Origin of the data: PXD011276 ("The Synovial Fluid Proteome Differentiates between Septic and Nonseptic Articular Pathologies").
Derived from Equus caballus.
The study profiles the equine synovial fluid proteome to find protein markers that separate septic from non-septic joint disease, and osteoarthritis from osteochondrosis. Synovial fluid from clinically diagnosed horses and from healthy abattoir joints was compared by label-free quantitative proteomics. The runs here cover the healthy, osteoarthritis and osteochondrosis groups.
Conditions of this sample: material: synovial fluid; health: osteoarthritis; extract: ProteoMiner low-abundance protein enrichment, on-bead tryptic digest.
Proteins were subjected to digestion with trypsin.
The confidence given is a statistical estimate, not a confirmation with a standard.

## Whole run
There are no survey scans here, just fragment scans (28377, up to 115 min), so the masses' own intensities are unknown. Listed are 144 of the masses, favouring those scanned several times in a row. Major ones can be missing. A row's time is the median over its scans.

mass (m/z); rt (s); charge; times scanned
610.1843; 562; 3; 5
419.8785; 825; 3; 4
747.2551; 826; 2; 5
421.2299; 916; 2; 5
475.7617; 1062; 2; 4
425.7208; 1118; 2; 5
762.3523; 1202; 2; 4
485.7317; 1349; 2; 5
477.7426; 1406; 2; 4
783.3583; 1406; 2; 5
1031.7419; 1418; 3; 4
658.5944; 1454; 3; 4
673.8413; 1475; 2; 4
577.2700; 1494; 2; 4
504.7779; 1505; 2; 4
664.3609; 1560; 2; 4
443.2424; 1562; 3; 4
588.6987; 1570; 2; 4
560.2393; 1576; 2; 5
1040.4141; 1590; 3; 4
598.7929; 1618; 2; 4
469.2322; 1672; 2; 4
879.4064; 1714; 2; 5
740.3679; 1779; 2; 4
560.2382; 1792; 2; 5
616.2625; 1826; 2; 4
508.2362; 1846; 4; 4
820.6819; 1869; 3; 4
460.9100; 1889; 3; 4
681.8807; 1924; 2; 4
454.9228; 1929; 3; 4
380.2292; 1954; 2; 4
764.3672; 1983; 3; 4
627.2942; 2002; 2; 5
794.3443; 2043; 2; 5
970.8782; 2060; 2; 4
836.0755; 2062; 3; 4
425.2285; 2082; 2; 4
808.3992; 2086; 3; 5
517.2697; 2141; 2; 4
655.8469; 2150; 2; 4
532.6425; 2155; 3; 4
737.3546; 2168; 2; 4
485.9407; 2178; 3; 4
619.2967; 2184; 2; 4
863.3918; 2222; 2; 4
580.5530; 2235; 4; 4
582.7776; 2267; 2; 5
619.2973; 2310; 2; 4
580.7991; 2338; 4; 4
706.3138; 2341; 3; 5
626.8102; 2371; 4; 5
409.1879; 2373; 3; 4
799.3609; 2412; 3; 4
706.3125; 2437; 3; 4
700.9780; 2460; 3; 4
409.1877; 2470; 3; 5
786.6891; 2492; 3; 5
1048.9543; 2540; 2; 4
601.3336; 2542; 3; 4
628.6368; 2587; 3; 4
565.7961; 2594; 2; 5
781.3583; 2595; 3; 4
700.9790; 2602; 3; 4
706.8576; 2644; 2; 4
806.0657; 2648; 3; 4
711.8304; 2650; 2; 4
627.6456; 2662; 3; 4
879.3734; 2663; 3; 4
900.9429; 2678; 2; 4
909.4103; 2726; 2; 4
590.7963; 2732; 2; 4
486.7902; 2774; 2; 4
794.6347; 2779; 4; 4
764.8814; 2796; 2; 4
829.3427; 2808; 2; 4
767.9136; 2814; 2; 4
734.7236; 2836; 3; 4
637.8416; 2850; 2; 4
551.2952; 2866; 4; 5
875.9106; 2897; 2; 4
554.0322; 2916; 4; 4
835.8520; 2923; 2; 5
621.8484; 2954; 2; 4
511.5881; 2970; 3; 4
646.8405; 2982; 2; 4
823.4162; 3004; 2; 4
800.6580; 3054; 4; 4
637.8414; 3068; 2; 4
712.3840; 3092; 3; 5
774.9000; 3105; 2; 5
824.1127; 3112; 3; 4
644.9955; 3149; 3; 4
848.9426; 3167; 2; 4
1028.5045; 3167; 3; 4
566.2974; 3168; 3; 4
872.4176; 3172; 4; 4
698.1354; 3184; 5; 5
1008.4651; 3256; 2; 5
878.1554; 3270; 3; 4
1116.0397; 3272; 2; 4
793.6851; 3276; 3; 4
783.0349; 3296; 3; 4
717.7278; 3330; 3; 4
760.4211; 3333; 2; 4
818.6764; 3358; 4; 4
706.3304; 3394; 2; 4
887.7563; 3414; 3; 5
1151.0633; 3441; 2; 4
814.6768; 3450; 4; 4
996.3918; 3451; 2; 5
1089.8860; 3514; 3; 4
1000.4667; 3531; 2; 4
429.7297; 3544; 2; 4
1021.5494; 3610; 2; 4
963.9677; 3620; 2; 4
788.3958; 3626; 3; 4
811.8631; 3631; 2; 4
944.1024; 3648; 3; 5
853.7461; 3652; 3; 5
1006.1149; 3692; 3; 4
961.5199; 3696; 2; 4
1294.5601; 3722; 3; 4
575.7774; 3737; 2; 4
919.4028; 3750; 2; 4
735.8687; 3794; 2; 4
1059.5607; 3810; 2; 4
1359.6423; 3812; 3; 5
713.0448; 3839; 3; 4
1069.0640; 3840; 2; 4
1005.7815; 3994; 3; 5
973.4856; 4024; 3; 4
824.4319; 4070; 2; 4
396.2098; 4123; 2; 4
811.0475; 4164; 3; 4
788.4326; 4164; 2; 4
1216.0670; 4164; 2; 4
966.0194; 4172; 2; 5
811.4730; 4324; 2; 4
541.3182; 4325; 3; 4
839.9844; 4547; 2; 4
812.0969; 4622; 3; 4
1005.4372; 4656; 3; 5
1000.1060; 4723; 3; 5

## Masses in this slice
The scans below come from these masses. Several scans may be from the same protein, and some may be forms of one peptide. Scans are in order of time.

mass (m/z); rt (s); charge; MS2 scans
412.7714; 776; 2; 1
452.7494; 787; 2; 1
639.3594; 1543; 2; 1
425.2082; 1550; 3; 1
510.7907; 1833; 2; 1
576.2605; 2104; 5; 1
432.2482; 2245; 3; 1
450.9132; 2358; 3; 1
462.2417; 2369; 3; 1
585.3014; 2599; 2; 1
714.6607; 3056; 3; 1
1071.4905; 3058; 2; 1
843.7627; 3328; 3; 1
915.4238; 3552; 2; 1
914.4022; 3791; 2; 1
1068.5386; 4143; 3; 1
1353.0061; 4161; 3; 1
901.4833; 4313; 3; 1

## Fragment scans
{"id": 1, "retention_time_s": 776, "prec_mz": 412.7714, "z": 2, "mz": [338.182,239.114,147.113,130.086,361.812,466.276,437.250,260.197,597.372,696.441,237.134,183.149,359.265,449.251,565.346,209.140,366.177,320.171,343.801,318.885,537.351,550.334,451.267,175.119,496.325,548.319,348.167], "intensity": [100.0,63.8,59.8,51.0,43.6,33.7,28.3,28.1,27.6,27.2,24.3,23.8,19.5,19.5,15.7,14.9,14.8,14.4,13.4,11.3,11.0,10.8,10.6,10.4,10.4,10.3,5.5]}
Proposed peptide: KVTHVLK (secure, 99%)
Source protein: Stromelysin-1 (MMP3, Q28397)
Marked peaks:
* 338.182 = int VTH
* 239.114 = int TH
* 147.113 = y1
* 130.086 = y1-NH3
* 466.276 = b4
* 437.250 = int VTHV
* 260.197 = y2
* 597.372 = y5
* 696.441 = y6
* 237.134 = int HV
* 359.265 = y3
* 449.251 = b4-NH3
* 565.346 = b5
* 209.140 = int HV-CO
* 320.171 = int VTH-H2O
* 537.351 = a5
* 451.267 = int THVL
* 496.325 = y4
* 548.319 = b5-NH3

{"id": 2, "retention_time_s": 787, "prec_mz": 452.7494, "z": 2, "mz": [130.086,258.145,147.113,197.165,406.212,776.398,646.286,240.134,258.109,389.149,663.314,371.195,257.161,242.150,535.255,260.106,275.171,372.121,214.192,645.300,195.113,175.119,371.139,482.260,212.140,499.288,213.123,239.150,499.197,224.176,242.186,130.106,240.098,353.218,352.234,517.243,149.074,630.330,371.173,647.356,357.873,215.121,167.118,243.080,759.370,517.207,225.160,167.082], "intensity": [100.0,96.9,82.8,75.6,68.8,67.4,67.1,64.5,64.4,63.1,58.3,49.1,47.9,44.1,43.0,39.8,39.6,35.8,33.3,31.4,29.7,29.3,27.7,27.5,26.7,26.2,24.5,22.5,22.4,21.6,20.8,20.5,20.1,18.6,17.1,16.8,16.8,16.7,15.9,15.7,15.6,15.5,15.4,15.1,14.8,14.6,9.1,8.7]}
Proposed peptide: KIQEMQK (secure, 99%)
Source protein: Stromelysin-1 (MMP3, Q28397)
Marked peaks:
* 130.086 = y1-NH3
* 258.145 = y2-NH3
* 147.113 = y1
* 406.212 = y3
* 776.398 = y6
* 646.286 = y5-NH3
* 258.109 = int QE
* 389.149 = int QEM
* 663.314 = y5
* 371.195 = int IQE
* 257.161 = y2-H2O
* 242.150 = int IQ
* 535.255 = y4
* 260.106 = int MQ
* 275.171 = y2
* 214.192 = a2
* 645.300 = y5-H2O
* 371.139 = int QEM-H2O
* 482.260 = b4-NH3
* 499.288 = b4
* 224.176 = b2-H2O
* 242.186 = b2
* 240.098 = int QE-H2O
* 353.218 = b3-NH3
* 352.234 = b3-H2O
* 517.243 = y4-H2O
* 630.330 = b5
* 759.370 = y6-NH3
* 517.207 = int QEMQ
* 225.160 = b2-NH3

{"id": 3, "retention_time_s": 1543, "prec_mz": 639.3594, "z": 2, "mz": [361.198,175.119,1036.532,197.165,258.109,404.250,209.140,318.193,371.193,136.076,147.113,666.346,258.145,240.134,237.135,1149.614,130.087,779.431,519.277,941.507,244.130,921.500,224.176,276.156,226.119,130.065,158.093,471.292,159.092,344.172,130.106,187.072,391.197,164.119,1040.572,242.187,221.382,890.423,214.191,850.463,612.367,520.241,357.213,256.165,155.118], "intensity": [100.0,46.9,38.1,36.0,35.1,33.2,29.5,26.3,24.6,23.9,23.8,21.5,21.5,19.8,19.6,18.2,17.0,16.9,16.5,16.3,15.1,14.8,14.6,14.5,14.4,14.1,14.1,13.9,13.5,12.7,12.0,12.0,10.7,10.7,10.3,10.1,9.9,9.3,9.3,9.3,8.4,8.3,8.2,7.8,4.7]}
Proposed peptide: KIDAAIFDKEK (secure, 99%)
Source protein: Stromelysin-1 (MMP3, Q28397)
Marked peaks:
* 1036.532 = y9
* 258.109 = int DAA
* 404.250 = y3
* 371.193 = int IDAA
* 147.113 = y1
* 666.346 = y5
* 258.145 = y2-H2O
* 1149.614 = y10
* 130.087 = y1-NH3
* 779.431 = y6
* 519.277 = y4
* 921.500 = y8
* 224.176 = b2-H2O
* 276.156 = y2
* 391.197 = int FDK
* 242.187 = b2
* 214.191 = a2
* 850.463 = y7
* 612.367 = b6
* 520.241 = int FDKE
* 357.213 = b3
* 256.165 = int AAI

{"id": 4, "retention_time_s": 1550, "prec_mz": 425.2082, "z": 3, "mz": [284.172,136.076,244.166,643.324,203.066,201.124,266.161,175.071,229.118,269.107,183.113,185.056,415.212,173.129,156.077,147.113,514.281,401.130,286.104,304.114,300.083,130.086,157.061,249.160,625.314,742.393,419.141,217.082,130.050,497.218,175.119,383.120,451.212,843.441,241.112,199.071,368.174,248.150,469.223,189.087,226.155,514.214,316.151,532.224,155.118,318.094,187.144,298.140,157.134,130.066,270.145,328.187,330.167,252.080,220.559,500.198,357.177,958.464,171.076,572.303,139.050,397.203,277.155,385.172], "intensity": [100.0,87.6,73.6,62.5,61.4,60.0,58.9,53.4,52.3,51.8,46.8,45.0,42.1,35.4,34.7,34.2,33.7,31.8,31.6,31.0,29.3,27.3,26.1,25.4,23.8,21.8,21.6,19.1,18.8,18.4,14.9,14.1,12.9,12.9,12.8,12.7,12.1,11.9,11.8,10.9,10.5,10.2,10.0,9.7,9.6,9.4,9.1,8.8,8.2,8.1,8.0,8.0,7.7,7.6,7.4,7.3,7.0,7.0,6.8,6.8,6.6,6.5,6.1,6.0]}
Proposed peptide: LDSDTVEVMHK (secure, 99%)
Source protein: Stromelysin-1 (MMP3, Q28397)
Marked peaks:
* 284.172 = y2
* 643.324 = y5
* 201.124 = a2
* 266.161 = y2-H2O
* 229.118 = b2
* 415.212 = y3
* 147.113 = y1
* 514.281 = y4
* 286.104 = int SDT-H2O
* 304.114 = int SDT
* 300.083 = int DSD-H2O
* 130.086 = y1-NH3
* 625.314 = y5-H2O
* 742.393 = y6
* 419.141 = int DSDT
* 497.218 = int EVMH
* 843.441 = y7
* 368.174 = int VMH
* 514.214 = b5-H2O
* 316.151 = b3
* 532.224 = b5
* 318.094 = int DSD
* 298.140 = b3-H2O
* 328.187 = int VEV
* 330.167 = int TVE
* 958.464 = y8
* 397.203 = y3-H2O

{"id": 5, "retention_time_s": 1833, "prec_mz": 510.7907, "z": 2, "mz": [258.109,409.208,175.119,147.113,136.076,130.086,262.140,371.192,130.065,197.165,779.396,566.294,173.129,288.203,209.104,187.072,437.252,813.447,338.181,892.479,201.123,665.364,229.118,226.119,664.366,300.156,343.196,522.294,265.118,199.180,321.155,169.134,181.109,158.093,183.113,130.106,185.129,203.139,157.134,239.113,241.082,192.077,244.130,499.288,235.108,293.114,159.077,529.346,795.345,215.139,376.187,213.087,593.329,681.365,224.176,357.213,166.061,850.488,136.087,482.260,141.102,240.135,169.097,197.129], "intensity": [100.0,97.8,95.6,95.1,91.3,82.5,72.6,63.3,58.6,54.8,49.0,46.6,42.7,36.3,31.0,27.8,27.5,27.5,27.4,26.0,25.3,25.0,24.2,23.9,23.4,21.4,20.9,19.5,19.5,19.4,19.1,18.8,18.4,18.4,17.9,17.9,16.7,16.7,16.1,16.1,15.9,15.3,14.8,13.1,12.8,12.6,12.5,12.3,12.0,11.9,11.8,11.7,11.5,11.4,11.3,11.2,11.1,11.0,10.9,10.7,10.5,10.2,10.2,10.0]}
Relative to scan 3, the neutral mass is about 257.14 Da lighter. Recurring here: that scan's b3 and y1. Shifted by that mass: scan 3's y4 to 262.140 (y2 here), y5 to 409.208 (y3 here), y6 to 522.294 (y4 here), y7 to 593.329 (y5 here), y8 to 664.366 (y6 here).
Proposed peptide: KIDAAIFDK (secure, 99%)
Source protein: Stromelysin-1 (MMP3, Q28397)
Marked peaks:
* 258.109 = int DAA
* 409.208 = y3
* 147.113 = y1
* 130.086 = y1-NH3
* 262.140 = y2
* 371.192 = int IDAA
* 779.396 = y7
* 892.479 = y8
* 664.366 = y6
* 300.156 = int IDA
* 522.294 = y4
* 244.130 = y2-H2O
* 499.288 = b5
* 376.187 = int IFD
* 593.329 = y5
* 224.176 = b2-H2O
* 357.213 = b3
* 482.260 = b5-NH3

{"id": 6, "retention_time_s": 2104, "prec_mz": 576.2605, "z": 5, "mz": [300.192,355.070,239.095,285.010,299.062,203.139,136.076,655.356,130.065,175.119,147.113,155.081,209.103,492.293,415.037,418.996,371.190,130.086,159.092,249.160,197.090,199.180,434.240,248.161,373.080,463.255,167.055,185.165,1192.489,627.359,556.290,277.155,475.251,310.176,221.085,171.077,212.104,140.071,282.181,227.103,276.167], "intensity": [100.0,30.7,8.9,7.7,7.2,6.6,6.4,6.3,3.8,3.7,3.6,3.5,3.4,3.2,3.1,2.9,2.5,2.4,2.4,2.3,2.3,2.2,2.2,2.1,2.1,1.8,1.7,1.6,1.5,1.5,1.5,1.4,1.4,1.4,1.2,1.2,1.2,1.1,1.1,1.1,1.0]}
Proposed peptide: VLAHAYPPGPGMNGDAHFDDDEHWTK (uncertain, 60%) / another sequence or form (uncertain, 40%)
Source protein: Stromelysin-1 (MMP3, Q28397), if the peptide is right
Marked peaks:
* 136.076 = imm(Y)
* 655.356 = b6
* 147.113 = y1
* 492.293 = b5
* 130.086 = y1-NH3
* 159.092 = imm(W)
* 434.240 = y3
* 248.161 = y2
* 185.165 = a2
* 1192.489 = y9
* 627.359 = a6

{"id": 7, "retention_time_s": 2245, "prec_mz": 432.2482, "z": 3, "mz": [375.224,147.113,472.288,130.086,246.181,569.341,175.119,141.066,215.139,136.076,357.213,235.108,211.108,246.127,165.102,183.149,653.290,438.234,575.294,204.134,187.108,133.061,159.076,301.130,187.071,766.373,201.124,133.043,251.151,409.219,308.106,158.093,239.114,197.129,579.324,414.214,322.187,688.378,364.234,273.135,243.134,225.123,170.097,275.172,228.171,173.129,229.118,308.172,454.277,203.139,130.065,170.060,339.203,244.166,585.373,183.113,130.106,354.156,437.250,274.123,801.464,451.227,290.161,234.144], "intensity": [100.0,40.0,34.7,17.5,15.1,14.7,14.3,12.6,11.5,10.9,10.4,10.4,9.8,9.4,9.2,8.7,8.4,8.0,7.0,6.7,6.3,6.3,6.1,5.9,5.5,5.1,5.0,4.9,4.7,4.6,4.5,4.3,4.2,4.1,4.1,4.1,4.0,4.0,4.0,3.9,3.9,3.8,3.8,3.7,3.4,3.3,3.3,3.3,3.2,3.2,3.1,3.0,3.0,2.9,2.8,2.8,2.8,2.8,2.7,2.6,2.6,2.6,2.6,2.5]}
Proposed peptide: GIHTLGFPPTVR (secure, 99%)
Source protein: Stromelysin-1 (MMP3, Q28397)
Marked peaks:
* 472.288 = y4
* 569.341 = y5
* 175.119 = y1
* 409.219 = b4
* 158.093 = y1-NH3
* 579.324 = b6
* 308.172 = b3
* 454.277 = y4-H2O

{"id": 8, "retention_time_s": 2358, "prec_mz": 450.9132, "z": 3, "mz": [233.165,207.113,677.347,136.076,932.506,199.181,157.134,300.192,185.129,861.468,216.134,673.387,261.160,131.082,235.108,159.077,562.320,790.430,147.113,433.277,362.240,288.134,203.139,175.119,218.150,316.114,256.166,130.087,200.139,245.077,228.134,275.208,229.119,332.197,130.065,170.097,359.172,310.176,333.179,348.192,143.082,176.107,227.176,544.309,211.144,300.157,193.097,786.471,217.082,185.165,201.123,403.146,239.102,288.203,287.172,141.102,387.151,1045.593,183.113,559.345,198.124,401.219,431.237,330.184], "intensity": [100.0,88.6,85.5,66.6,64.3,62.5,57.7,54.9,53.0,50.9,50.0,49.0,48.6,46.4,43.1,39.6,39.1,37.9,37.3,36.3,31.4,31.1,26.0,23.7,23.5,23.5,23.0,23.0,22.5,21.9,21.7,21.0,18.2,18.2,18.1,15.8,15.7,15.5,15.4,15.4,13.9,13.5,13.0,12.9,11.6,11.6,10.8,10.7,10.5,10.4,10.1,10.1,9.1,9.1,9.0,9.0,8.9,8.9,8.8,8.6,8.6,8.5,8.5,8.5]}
Proposed peptide: LLTLYQEATGNK (uncertain, 45%) / another sequence or form (uncertain, 55%)
Source protein: RAS guanyl-releasing protein 4 (RASGRP4, F6YVT0), if the peptide is right
Marked peaks:
* 136.076 = imm(Y)
* 932.506 = b8
* 199.181 = a2
* 861.468 = b7
* 261.160 = y2
* 131.082 = y2 2+
* 147.113 = y1
* 130.087 = y1-NH3
* 227.176 = b2
* 401.219 = y4-H2O

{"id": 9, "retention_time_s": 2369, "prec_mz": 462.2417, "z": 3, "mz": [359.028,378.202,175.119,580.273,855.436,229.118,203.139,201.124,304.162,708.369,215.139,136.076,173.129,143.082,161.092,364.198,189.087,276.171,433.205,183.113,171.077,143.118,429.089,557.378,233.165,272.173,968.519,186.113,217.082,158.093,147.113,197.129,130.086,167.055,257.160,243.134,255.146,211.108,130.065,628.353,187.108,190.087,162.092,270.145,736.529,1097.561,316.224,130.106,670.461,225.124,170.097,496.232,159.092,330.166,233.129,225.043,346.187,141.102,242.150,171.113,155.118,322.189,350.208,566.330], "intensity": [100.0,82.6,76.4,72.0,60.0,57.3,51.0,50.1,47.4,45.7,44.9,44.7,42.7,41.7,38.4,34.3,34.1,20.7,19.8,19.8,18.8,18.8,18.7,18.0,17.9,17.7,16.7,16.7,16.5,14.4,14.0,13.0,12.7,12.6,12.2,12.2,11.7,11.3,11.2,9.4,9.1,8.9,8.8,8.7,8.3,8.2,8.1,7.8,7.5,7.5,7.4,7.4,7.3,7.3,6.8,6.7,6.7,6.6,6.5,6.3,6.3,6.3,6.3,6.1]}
Proposed peptide: STVEIFKFEER (secure, 99%)
Source protein: Paraoxonase (PON3, A0A9L0RNJ9)
Marked peaks:
* 175.119 = y1
* 580.273 = y4
* 855.436 = y6
* 304.162 = y2
* 708.369 = y5
* 161.092 = a2
* 189.087 = b2
* 433.205 = y3
* 171.077 = b2-H2O
* 968.519 = y7
* 158.093 = y1-NH3
* 270.145 = b3-H2O
* 1097.561 = y8
* 330.166 = int TVE

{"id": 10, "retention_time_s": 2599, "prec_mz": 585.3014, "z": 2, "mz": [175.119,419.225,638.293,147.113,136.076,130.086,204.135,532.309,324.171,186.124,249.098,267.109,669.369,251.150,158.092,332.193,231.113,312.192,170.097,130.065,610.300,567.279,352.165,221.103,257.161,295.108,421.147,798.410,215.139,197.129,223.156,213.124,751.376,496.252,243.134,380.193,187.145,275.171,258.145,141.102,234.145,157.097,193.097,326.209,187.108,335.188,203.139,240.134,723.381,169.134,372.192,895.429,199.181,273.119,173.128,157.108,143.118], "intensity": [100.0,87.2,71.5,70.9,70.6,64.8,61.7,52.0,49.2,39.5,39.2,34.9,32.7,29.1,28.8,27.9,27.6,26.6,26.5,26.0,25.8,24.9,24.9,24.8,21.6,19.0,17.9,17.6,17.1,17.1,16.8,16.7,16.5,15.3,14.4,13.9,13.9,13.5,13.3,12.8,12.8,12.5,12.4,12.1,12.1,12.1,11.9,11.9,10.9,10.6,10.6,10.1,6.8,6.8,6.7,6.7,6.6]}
Proposed peptide: [Gln->pyro-Glu]-QFLEHLSGAGK (secure, 99%)
Source protein: ATP-dependent 6-phosphofructokinase (PFKP, A0A3Q2H4G7)
Marked peaks:
* 419.225 = y5
* 638.293 = b5
* 147.113 = y1
* 130.086 = y1-NH3
* 204.135 = y2
* 532.309 = y6
* 186.124 = y2-H2O
* 249.098 = int EH-H2O
* 267.109 = int EH
* 669.369 = y7
* 251.150 = int HL
* 332.193 = y4
* 231.113 = a2
* 610.300 = a5
* 257.161 = y3-H2O
* 798.410 = y8
* 215.139 = int LE-CO
* 223.156 = int HL-CO
* 751.376 = b6
* 243.134 = int LE
* 380.193 = int LEH
* 275.171 = y3
* 258.145 = y3-NH3
* 187.108 = y2-NH3
* 335.188 = y7 2+
* 723.381 = a6
* 372.192 = b3
* 895.429 = b8
* 273.119 = int SGAG

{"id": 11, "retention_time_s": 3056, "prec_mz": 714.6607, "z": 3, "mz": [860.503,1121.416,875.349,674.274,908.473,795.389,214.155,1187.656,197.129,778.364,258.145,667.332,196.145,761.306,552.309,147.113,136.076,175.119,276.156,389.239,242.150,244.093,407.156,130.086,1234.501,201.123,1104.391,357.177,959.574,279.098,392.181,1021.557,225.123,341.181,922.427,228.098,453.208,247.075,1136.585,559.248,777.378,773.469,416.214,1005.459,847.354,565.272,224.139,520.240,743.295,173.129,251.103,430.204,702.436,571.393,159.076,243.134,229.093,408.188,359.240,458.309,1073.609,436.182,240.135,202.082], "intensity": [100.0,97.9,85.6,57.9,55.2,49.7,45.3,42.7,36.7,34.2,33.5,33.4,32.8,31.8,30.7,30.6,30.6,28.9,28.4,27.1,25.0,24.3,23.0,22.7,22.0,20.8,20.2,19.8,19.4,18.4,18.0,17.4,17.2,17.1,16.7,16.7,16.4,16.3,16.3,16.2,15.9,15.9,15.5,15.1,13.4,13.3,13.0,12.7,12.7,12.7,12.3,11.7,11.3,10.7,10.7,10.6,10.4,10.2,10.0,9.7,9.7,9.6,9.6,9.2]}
Proposed peptide: SARDEDSNMDLLQDYLEK (secure, 99%)
Source protein: Stromelysin-1 (MMP3, Q28397)
Marked peaks:
* 1121.416 = b10
* 875.349 = b8
* 674.274 = b6
* 908.473 = y7
* 795.389 = y6
* 214.155 = int LQ-CO
* 778.364 = y6-NH3
* 258.145 = y2-H2O
* 667.332 = y5
* 761.306 = b7
* 147.113 = y1
* 136.076 = imm(Y)
* 276.156 = y2
* 389.239 = y3
* 242.150 = int LQ
* 244.093 = int QD
* 407.156 = int QDY
* 130.086 = y1-NH3
* 1234.501 = b11
* 1104.391 = b10-NH3
* 357.177 = int LQD
* 279.098 = int DY
* 392.181 = int DYL
* 1021.557 = y8
* 225.123 = int LE-H2O
* 247.075 = int MD
* 1136.585 = y9
* 559.248 = b5
* 777.378 = y6-H2O
* 847.354 = a8
* 520.240 = int LQDY
* 743.295 = b7-H2O
* 251.103 = int DY-CO
* 430.204 = b4
* 159.076 = b2
* 243.134 = int LE
* 202.082 = int SN

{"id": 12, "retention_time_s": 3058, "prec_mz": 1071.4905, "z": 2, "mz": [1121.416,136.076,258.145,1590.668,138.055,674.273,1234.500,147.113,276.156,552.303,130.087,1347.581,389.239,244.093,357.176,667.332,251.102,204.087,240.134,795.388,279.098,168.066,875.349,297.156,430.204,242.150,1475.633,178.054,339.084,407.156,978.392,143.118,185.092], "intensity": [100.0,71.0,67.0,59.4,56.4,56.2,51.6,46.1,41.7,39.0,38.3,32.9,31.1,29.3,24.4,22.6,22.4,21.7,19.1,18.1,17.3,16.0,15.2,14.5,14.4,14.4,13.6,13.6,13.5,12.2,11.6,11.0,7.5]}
The same neutral mass as scan 11, in a different charge state and at about the same time. Recurring here: scan 11's b8, b10, b11, y1, y2, y3, y5 and y6.
Proposed peptide: SARDEDSNMDLLQDYLEK (secure, 99%)
Source protein: Stromelysin-1 (MMP3, Q28397)
Marked peaks:
* 1121.416 = b10
* 136.076 = imm(Y)
* 258.145 = y2-H2O
* 1590.668 = b14
* 674.273 = b6
* 1234.500 = b11
* 147.113 = y1
* 276.156 = y2
* 552.303 = y4
* 130.087 = y1-NH3
* 1347.581 = b12
* 389.239 = y3
* 244.093 = int QD
* 357.176 = int LQD
* 667.332 = y5
* 251.102 = int DY-CO
* 795.388 = y6
* 279.098 = int DY
* 875.349 = b8
* 430.204 = b4
* 242.150 = int LQ
* 1475.633 = b13
* 407.156 = int QDY

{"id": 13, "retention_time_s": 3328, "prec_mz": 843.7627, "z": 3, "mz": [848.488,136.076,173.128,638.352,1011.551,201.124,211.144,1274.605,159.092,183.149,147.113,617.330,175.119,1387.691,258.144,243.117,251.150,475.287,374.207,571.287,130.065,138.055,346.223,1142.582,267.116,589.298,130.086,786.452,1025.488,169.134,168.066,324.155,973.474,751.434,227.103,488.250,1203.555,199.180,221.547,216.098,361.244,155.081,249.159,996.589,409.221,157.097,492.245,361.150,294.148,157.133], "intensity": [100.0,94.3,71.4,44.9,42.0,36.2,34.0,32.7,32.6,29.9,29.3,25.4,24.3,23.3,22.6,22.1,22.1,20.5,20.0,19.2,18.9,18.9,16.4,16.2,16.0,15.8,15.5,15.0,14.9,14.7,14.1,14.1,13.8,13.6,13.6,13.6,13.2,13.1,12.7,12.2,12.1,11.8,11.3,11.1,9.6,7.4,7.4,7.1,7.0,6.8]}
Proposed peptide: SLGLYHSTNTEALMYPLYNTLK (secure, 99%)
Source protein: Stromelysin-1 (MMP3, Q28397)
Marked peaks:
* 848.488 = y7
* 136.076 = imm(Y)
* 173.128 = a2
* 638.352 = y5
* 1011.551 = y8
* 201.124 = b2
* 211.144 = int PL
* 1274.605 = b12
* 183.149 = int PL-CO
* 147.113 = y1
* 1387.691 = b13
* 258.144 = b3
* 475.287 = y4
* 374.207 = int YPL
* 1142.582 = y9
* 589.298 = int PLYNT
* 130.086 = y1-NH3
* 973.474 = b9
* 751.434 = y6
* 488.250 = int PLYN
* 1203.555 = b11
* 216.098 = int TN
* 361.244 = y3
* 492.245 = int LYNT

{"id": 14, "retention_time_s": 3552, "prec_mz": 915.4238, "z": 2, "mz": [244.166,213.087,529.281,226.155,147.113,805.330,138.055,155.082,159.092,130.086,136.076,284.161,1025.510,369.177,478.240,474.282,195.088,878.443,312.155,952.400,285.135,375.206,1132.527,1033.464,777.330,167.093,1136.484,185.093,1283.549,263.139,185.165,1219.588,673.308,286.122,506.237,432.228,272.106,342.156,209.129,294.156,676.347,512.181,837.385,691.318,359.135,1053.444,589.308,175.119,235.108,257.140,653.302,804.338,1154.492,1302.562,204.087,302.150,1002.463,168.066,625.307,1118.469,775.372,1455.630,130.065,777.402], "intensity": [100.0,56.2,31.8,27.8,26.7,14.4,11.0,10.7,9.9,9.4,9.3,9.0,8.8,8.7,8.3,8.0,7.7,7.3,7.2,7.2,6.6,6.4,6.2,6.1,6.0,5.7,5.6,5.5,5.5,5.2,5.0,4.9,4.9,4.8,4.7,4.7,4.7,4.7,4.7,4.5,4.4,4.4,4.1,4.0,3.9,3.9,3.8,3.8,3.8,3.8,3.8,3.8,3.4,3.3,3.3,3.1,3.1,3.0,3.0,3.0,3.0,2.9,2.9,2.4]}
Proposed peptide: C[Pyro-carbamidomethyl]GVPDVGHFTTFPGMPK (favoured, 70%) / another sequence or form (outside chance, 30%)
Source protein: Stromelysin-1 (MMP3, Q28397), if the peptide is right
Marked peaks:
* 244.166 = y2
* 213.087 = int PD
* 529.281 = y5
* 226.155 = y2-H2O
* 147.113 = y1
* 805.330 = b8
* 155.082 = int PG
* 130.086 = y1-NH3
* 1025.510 = y9
* 369.177 = int GVPD
* 195.088 = int GH
* 878.443 = y8
* 312.155 = int VPD
* 952.400 = b9
* 285.135 = int HF
* 375.206 = y3
* 777.330 = a8
* 167.093 = int GH-CO
* 1136.484 = b11-H2O
* 185.093 = int PD-CO
* 1283.549 = b12-H2O
* 1219.588 = y11
* 286.122 = int PGM
* 506.237 = int PDVGH
* 432.228 = y4
* 272.106 = a3
* 342.156 = int GHF
* 294.156 = int VGH
* 676.347 = y6
* 512.181 = b5
* 1053.444 = b10
* 257.140 = int HF-CO
* 653.302 = int PDVGHF
* 1154.492 = b11
* 302.150 = int FPG
* 1455.630 = b14
* 777.402 = y7

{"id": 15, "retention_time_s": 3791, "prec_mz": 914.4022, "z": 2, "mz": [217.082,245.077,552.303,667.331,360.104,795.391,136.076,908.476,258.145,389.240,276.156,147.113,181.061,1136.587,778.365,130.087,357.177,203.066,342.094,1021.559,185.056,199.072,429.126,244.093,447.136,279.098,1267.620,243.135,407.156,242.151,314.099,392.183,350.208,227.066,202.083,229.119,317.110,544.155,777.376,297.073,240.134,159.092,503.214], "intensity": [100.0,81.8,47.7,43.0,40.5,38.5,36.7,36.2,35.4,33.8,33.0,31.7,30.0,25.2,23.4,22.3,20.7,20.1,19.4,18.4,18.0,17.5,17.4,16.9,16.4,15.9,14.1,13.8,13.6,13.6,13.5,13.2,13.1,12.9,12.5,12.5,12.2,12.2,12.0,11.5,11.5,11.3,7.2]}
Compared with scan 11, the neutral mass is about 314.17 Da lighter. Shared peaks include that scan's y1, y2, y3, y5, y6, y7, y8 and y9. Shifted by that mass: scan 11's b5 to 245.077 (b2 here), b6 to 360.104 (b3 here), b7 to 447.136 (b4 here).
Proposed peptide: DEDSNMDLLQDYLEK (secure, 99%)
Source protein: Stromelysin-1 (MMP3, Q28397)
Marked peaks:
* 217.082 = a2
* 245.077 = b2
* 552.303 = y4
* 667.331 = y5
* 360.104 = b3
* 795.391 = y6
* 136.076 = imm(Y)
* 908.476 = y7
* 258.145 = y2-H2O
* 389.240 = y3
* 276.156 = y2
* 147.113 = y1
* 1136.587 = y9
* 778.365 = y6-NH3
* 130.087 = y1-NH3
* 357.177 = int LQD
* 203.066 = int DS
* 342.094 = b3-H2O
* 1021.559 = y8
* 185.056 = int DS-H2O
* 429.126 = b4-H2O
* 244.093 = int QD
* 447.136 = b4
* 279.098 = int DY
* 1267.620 = y10
* 243.135 = int LE
* 407.156 = int QDY
* 242.151 = int LQ
* 392.183 = int DYL
* 227.066 = b2-H2O
* 202.083 = int SN
* 229.119 = int DL
* 317.110 = int DSN
* 544.155 = b5-NH3
* 777.376 = y6-H2O

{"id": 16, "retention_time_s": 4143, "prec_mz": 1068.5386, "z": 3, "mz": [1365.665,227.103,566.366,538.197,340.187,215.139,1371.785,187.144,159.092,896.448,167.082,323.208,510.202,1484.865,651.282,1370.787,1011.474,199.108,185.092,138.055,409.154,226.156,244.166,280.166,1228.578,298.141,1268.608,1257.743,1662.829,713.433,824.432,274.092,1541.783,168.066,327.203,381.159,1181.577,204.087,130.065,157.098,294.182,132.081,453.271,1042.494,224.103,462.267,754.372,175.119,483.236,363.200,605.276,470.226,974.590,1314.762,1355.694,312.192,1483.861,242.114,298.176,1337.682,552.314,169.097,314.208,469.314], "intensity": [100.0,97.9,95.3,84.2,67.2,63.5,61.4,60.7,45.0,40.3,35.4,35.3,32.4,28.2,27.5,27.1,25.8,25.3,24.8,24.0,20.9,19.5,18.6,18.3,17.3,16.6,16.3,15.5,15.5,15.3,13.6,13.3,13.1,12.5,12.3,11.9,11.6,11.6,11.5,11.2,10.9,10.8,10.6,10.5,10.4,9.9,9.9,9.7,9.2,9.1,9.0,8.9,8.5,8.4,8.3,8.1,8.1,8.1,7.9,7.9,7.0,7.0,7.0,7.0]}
Proposed peptide: TLVPEFHPISSFWPSLPSGIDAAYEVTSR (secure, 99%)
Source protein: Stromelysin-1 (MMP3, Q28397)
Marked peaks:
* 1365.665 = y13
* 215.139 = b2
* 187.144 = a2
* 159.092 = imm(W)
* 896.448 = y8
* 1011.474 = y9
* 280.166 = int PIS-H2O
* 1268.608 = y12
* 1662.829 = y16
* 824.432 = b7
* 1541.783 = b13
* 1181.577 = y11
* 224.103 = int PSG-H2O
* 462.267 = y4
* 754.372 = y6
* 175.119 = y1
* 363.200 = y3
* 470.226 = int PSGID
* 1355.694 = b12
* 242.114 = int PSG
* 298.176 = int PIS
* 1337.682 = b12-H2O
* 314.208 = b3

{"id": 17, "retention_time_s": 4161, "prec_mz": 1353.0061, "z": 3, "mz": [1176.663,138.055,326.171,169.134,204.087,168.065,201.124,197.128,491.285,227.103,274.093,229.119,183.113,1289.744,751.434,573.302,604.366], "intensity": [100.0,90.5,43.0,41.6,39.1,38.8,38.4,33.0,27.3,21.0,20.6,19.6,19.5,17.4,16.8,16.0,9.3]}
Proposed peptide: EVEPVEPQNC[Carbamidomethyl]HLVEGLGYGSEDIDVLPSGLAFISSGLK isolated at M+2 (uncertain, 55%) / another sequence or form (uncertain, 45%)
Source protein: Paraoxonase (PON3, A0A9L0RNJ9), if the peptide is right
Marked peaks:
* 1176.663 = y12
* 326.171 = int VEP
* 201.124 = a2
* 491.285 = y5
* 229.119 = b2
* 1289.744 = y13
* 751.434 = y7
* 573.302 = int PSGLAF
* 604.366 = y6

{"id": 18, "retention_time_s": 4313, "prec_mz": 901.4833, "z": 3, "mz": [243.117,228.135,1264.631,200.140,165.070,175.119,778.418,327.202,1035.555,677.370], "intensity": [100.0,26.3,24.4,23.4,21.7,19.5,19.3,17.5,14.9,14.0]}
Proposed peptide: NLVQLGITNLC[Carbamidomethyl]VIGGDGSLTGANIFR (probable, 90%)
Source protein: ATP-dependent 6-phosphofructokinase (PFKP, A0A3Q2H4G7)
Marked peaks:
* 228.135 = b2
* 1264.631 = y13
* 200.140 = a2
* 175.119 = y1
* 778.418 = y7
* 327.202 = b3
* 1035.555 = y10
* 677.370 = y6

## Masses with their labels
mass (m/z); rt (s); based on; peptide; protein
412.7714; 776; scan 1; KVTHVLK; MMP3
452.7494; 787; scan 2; KIQEMQK; MMP3
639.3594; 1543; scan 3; KIDAAIFDKEK; MMP3
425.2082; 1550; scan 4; LDSDTVEVMHK; MMP3
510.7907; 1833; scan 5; KIDAAIFDK; MMP3
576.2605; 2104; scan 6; VLAHAYPPGPGMNGDAHFDDDEHWTK (uncertain); MMP3, if the peptide is right
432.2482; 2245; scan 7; GIHTLGFPPTVR; MMP3
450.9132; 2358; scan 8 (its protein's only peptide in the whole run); LLTLYQEATGNK (only a guess); RASGRP4, if the peptide is right (rests on one peptide)
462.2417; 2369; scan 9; STVEIFKFEER; PON3
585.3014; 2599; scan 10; [Gln->pyro-Glu]-QFLEHLSGAGK; PFKP
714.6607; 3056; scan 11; SARDEDSNMDLLQDYLEK; MMP3
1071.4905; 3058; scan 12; SARDEDSNMDLLQDYLEK; MMP3
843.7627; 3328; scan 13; SLGLYHSTNTEALMYPLYNTLK; MMP3
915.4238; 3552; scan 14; C[Pyro-carbamidomethyl]GVPDVGHFTTFPGMPK (uncertain); MMP3, if the peptide is right
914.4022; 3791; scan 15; DEDSNMDLLQDYLEK; MMP3
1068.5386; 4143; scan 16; TLVPEFHPISSFWPSLPSGIDAAYEVTSR; MMP3
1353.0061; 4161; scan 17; EVEPVEPQNC[Carbamidomethyl]HLVEGLGYGSEDIDVLPSGLAFISSGLK isolated at M+2 (uncertain); PON3, if the peptide is right
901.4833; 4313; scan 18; NLVQLGITNLC[Carbamidomethyl]VIGGDGSLTGANIFR; PFKP

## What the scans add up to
- Scans 1, 2, 3, 4, 5, 7, 11, 12, 13, 15 and 16: 10 peptides of Stromelysin-1 (MMP3, Q28397). These scans cover residues 23-40, 63-69, 79-89, 223-244, 321-349, 375-397 and 464-470 of its 477 residues. Scans 6 and 14 may belong here too.
- Scans 10 and 18: 2 peptides of ATP-dependent 6-phosphofructokinase (PFKP, A0A3Q2H4G7). These scans cover residues 16-26 and 114-139 of its 842 residues.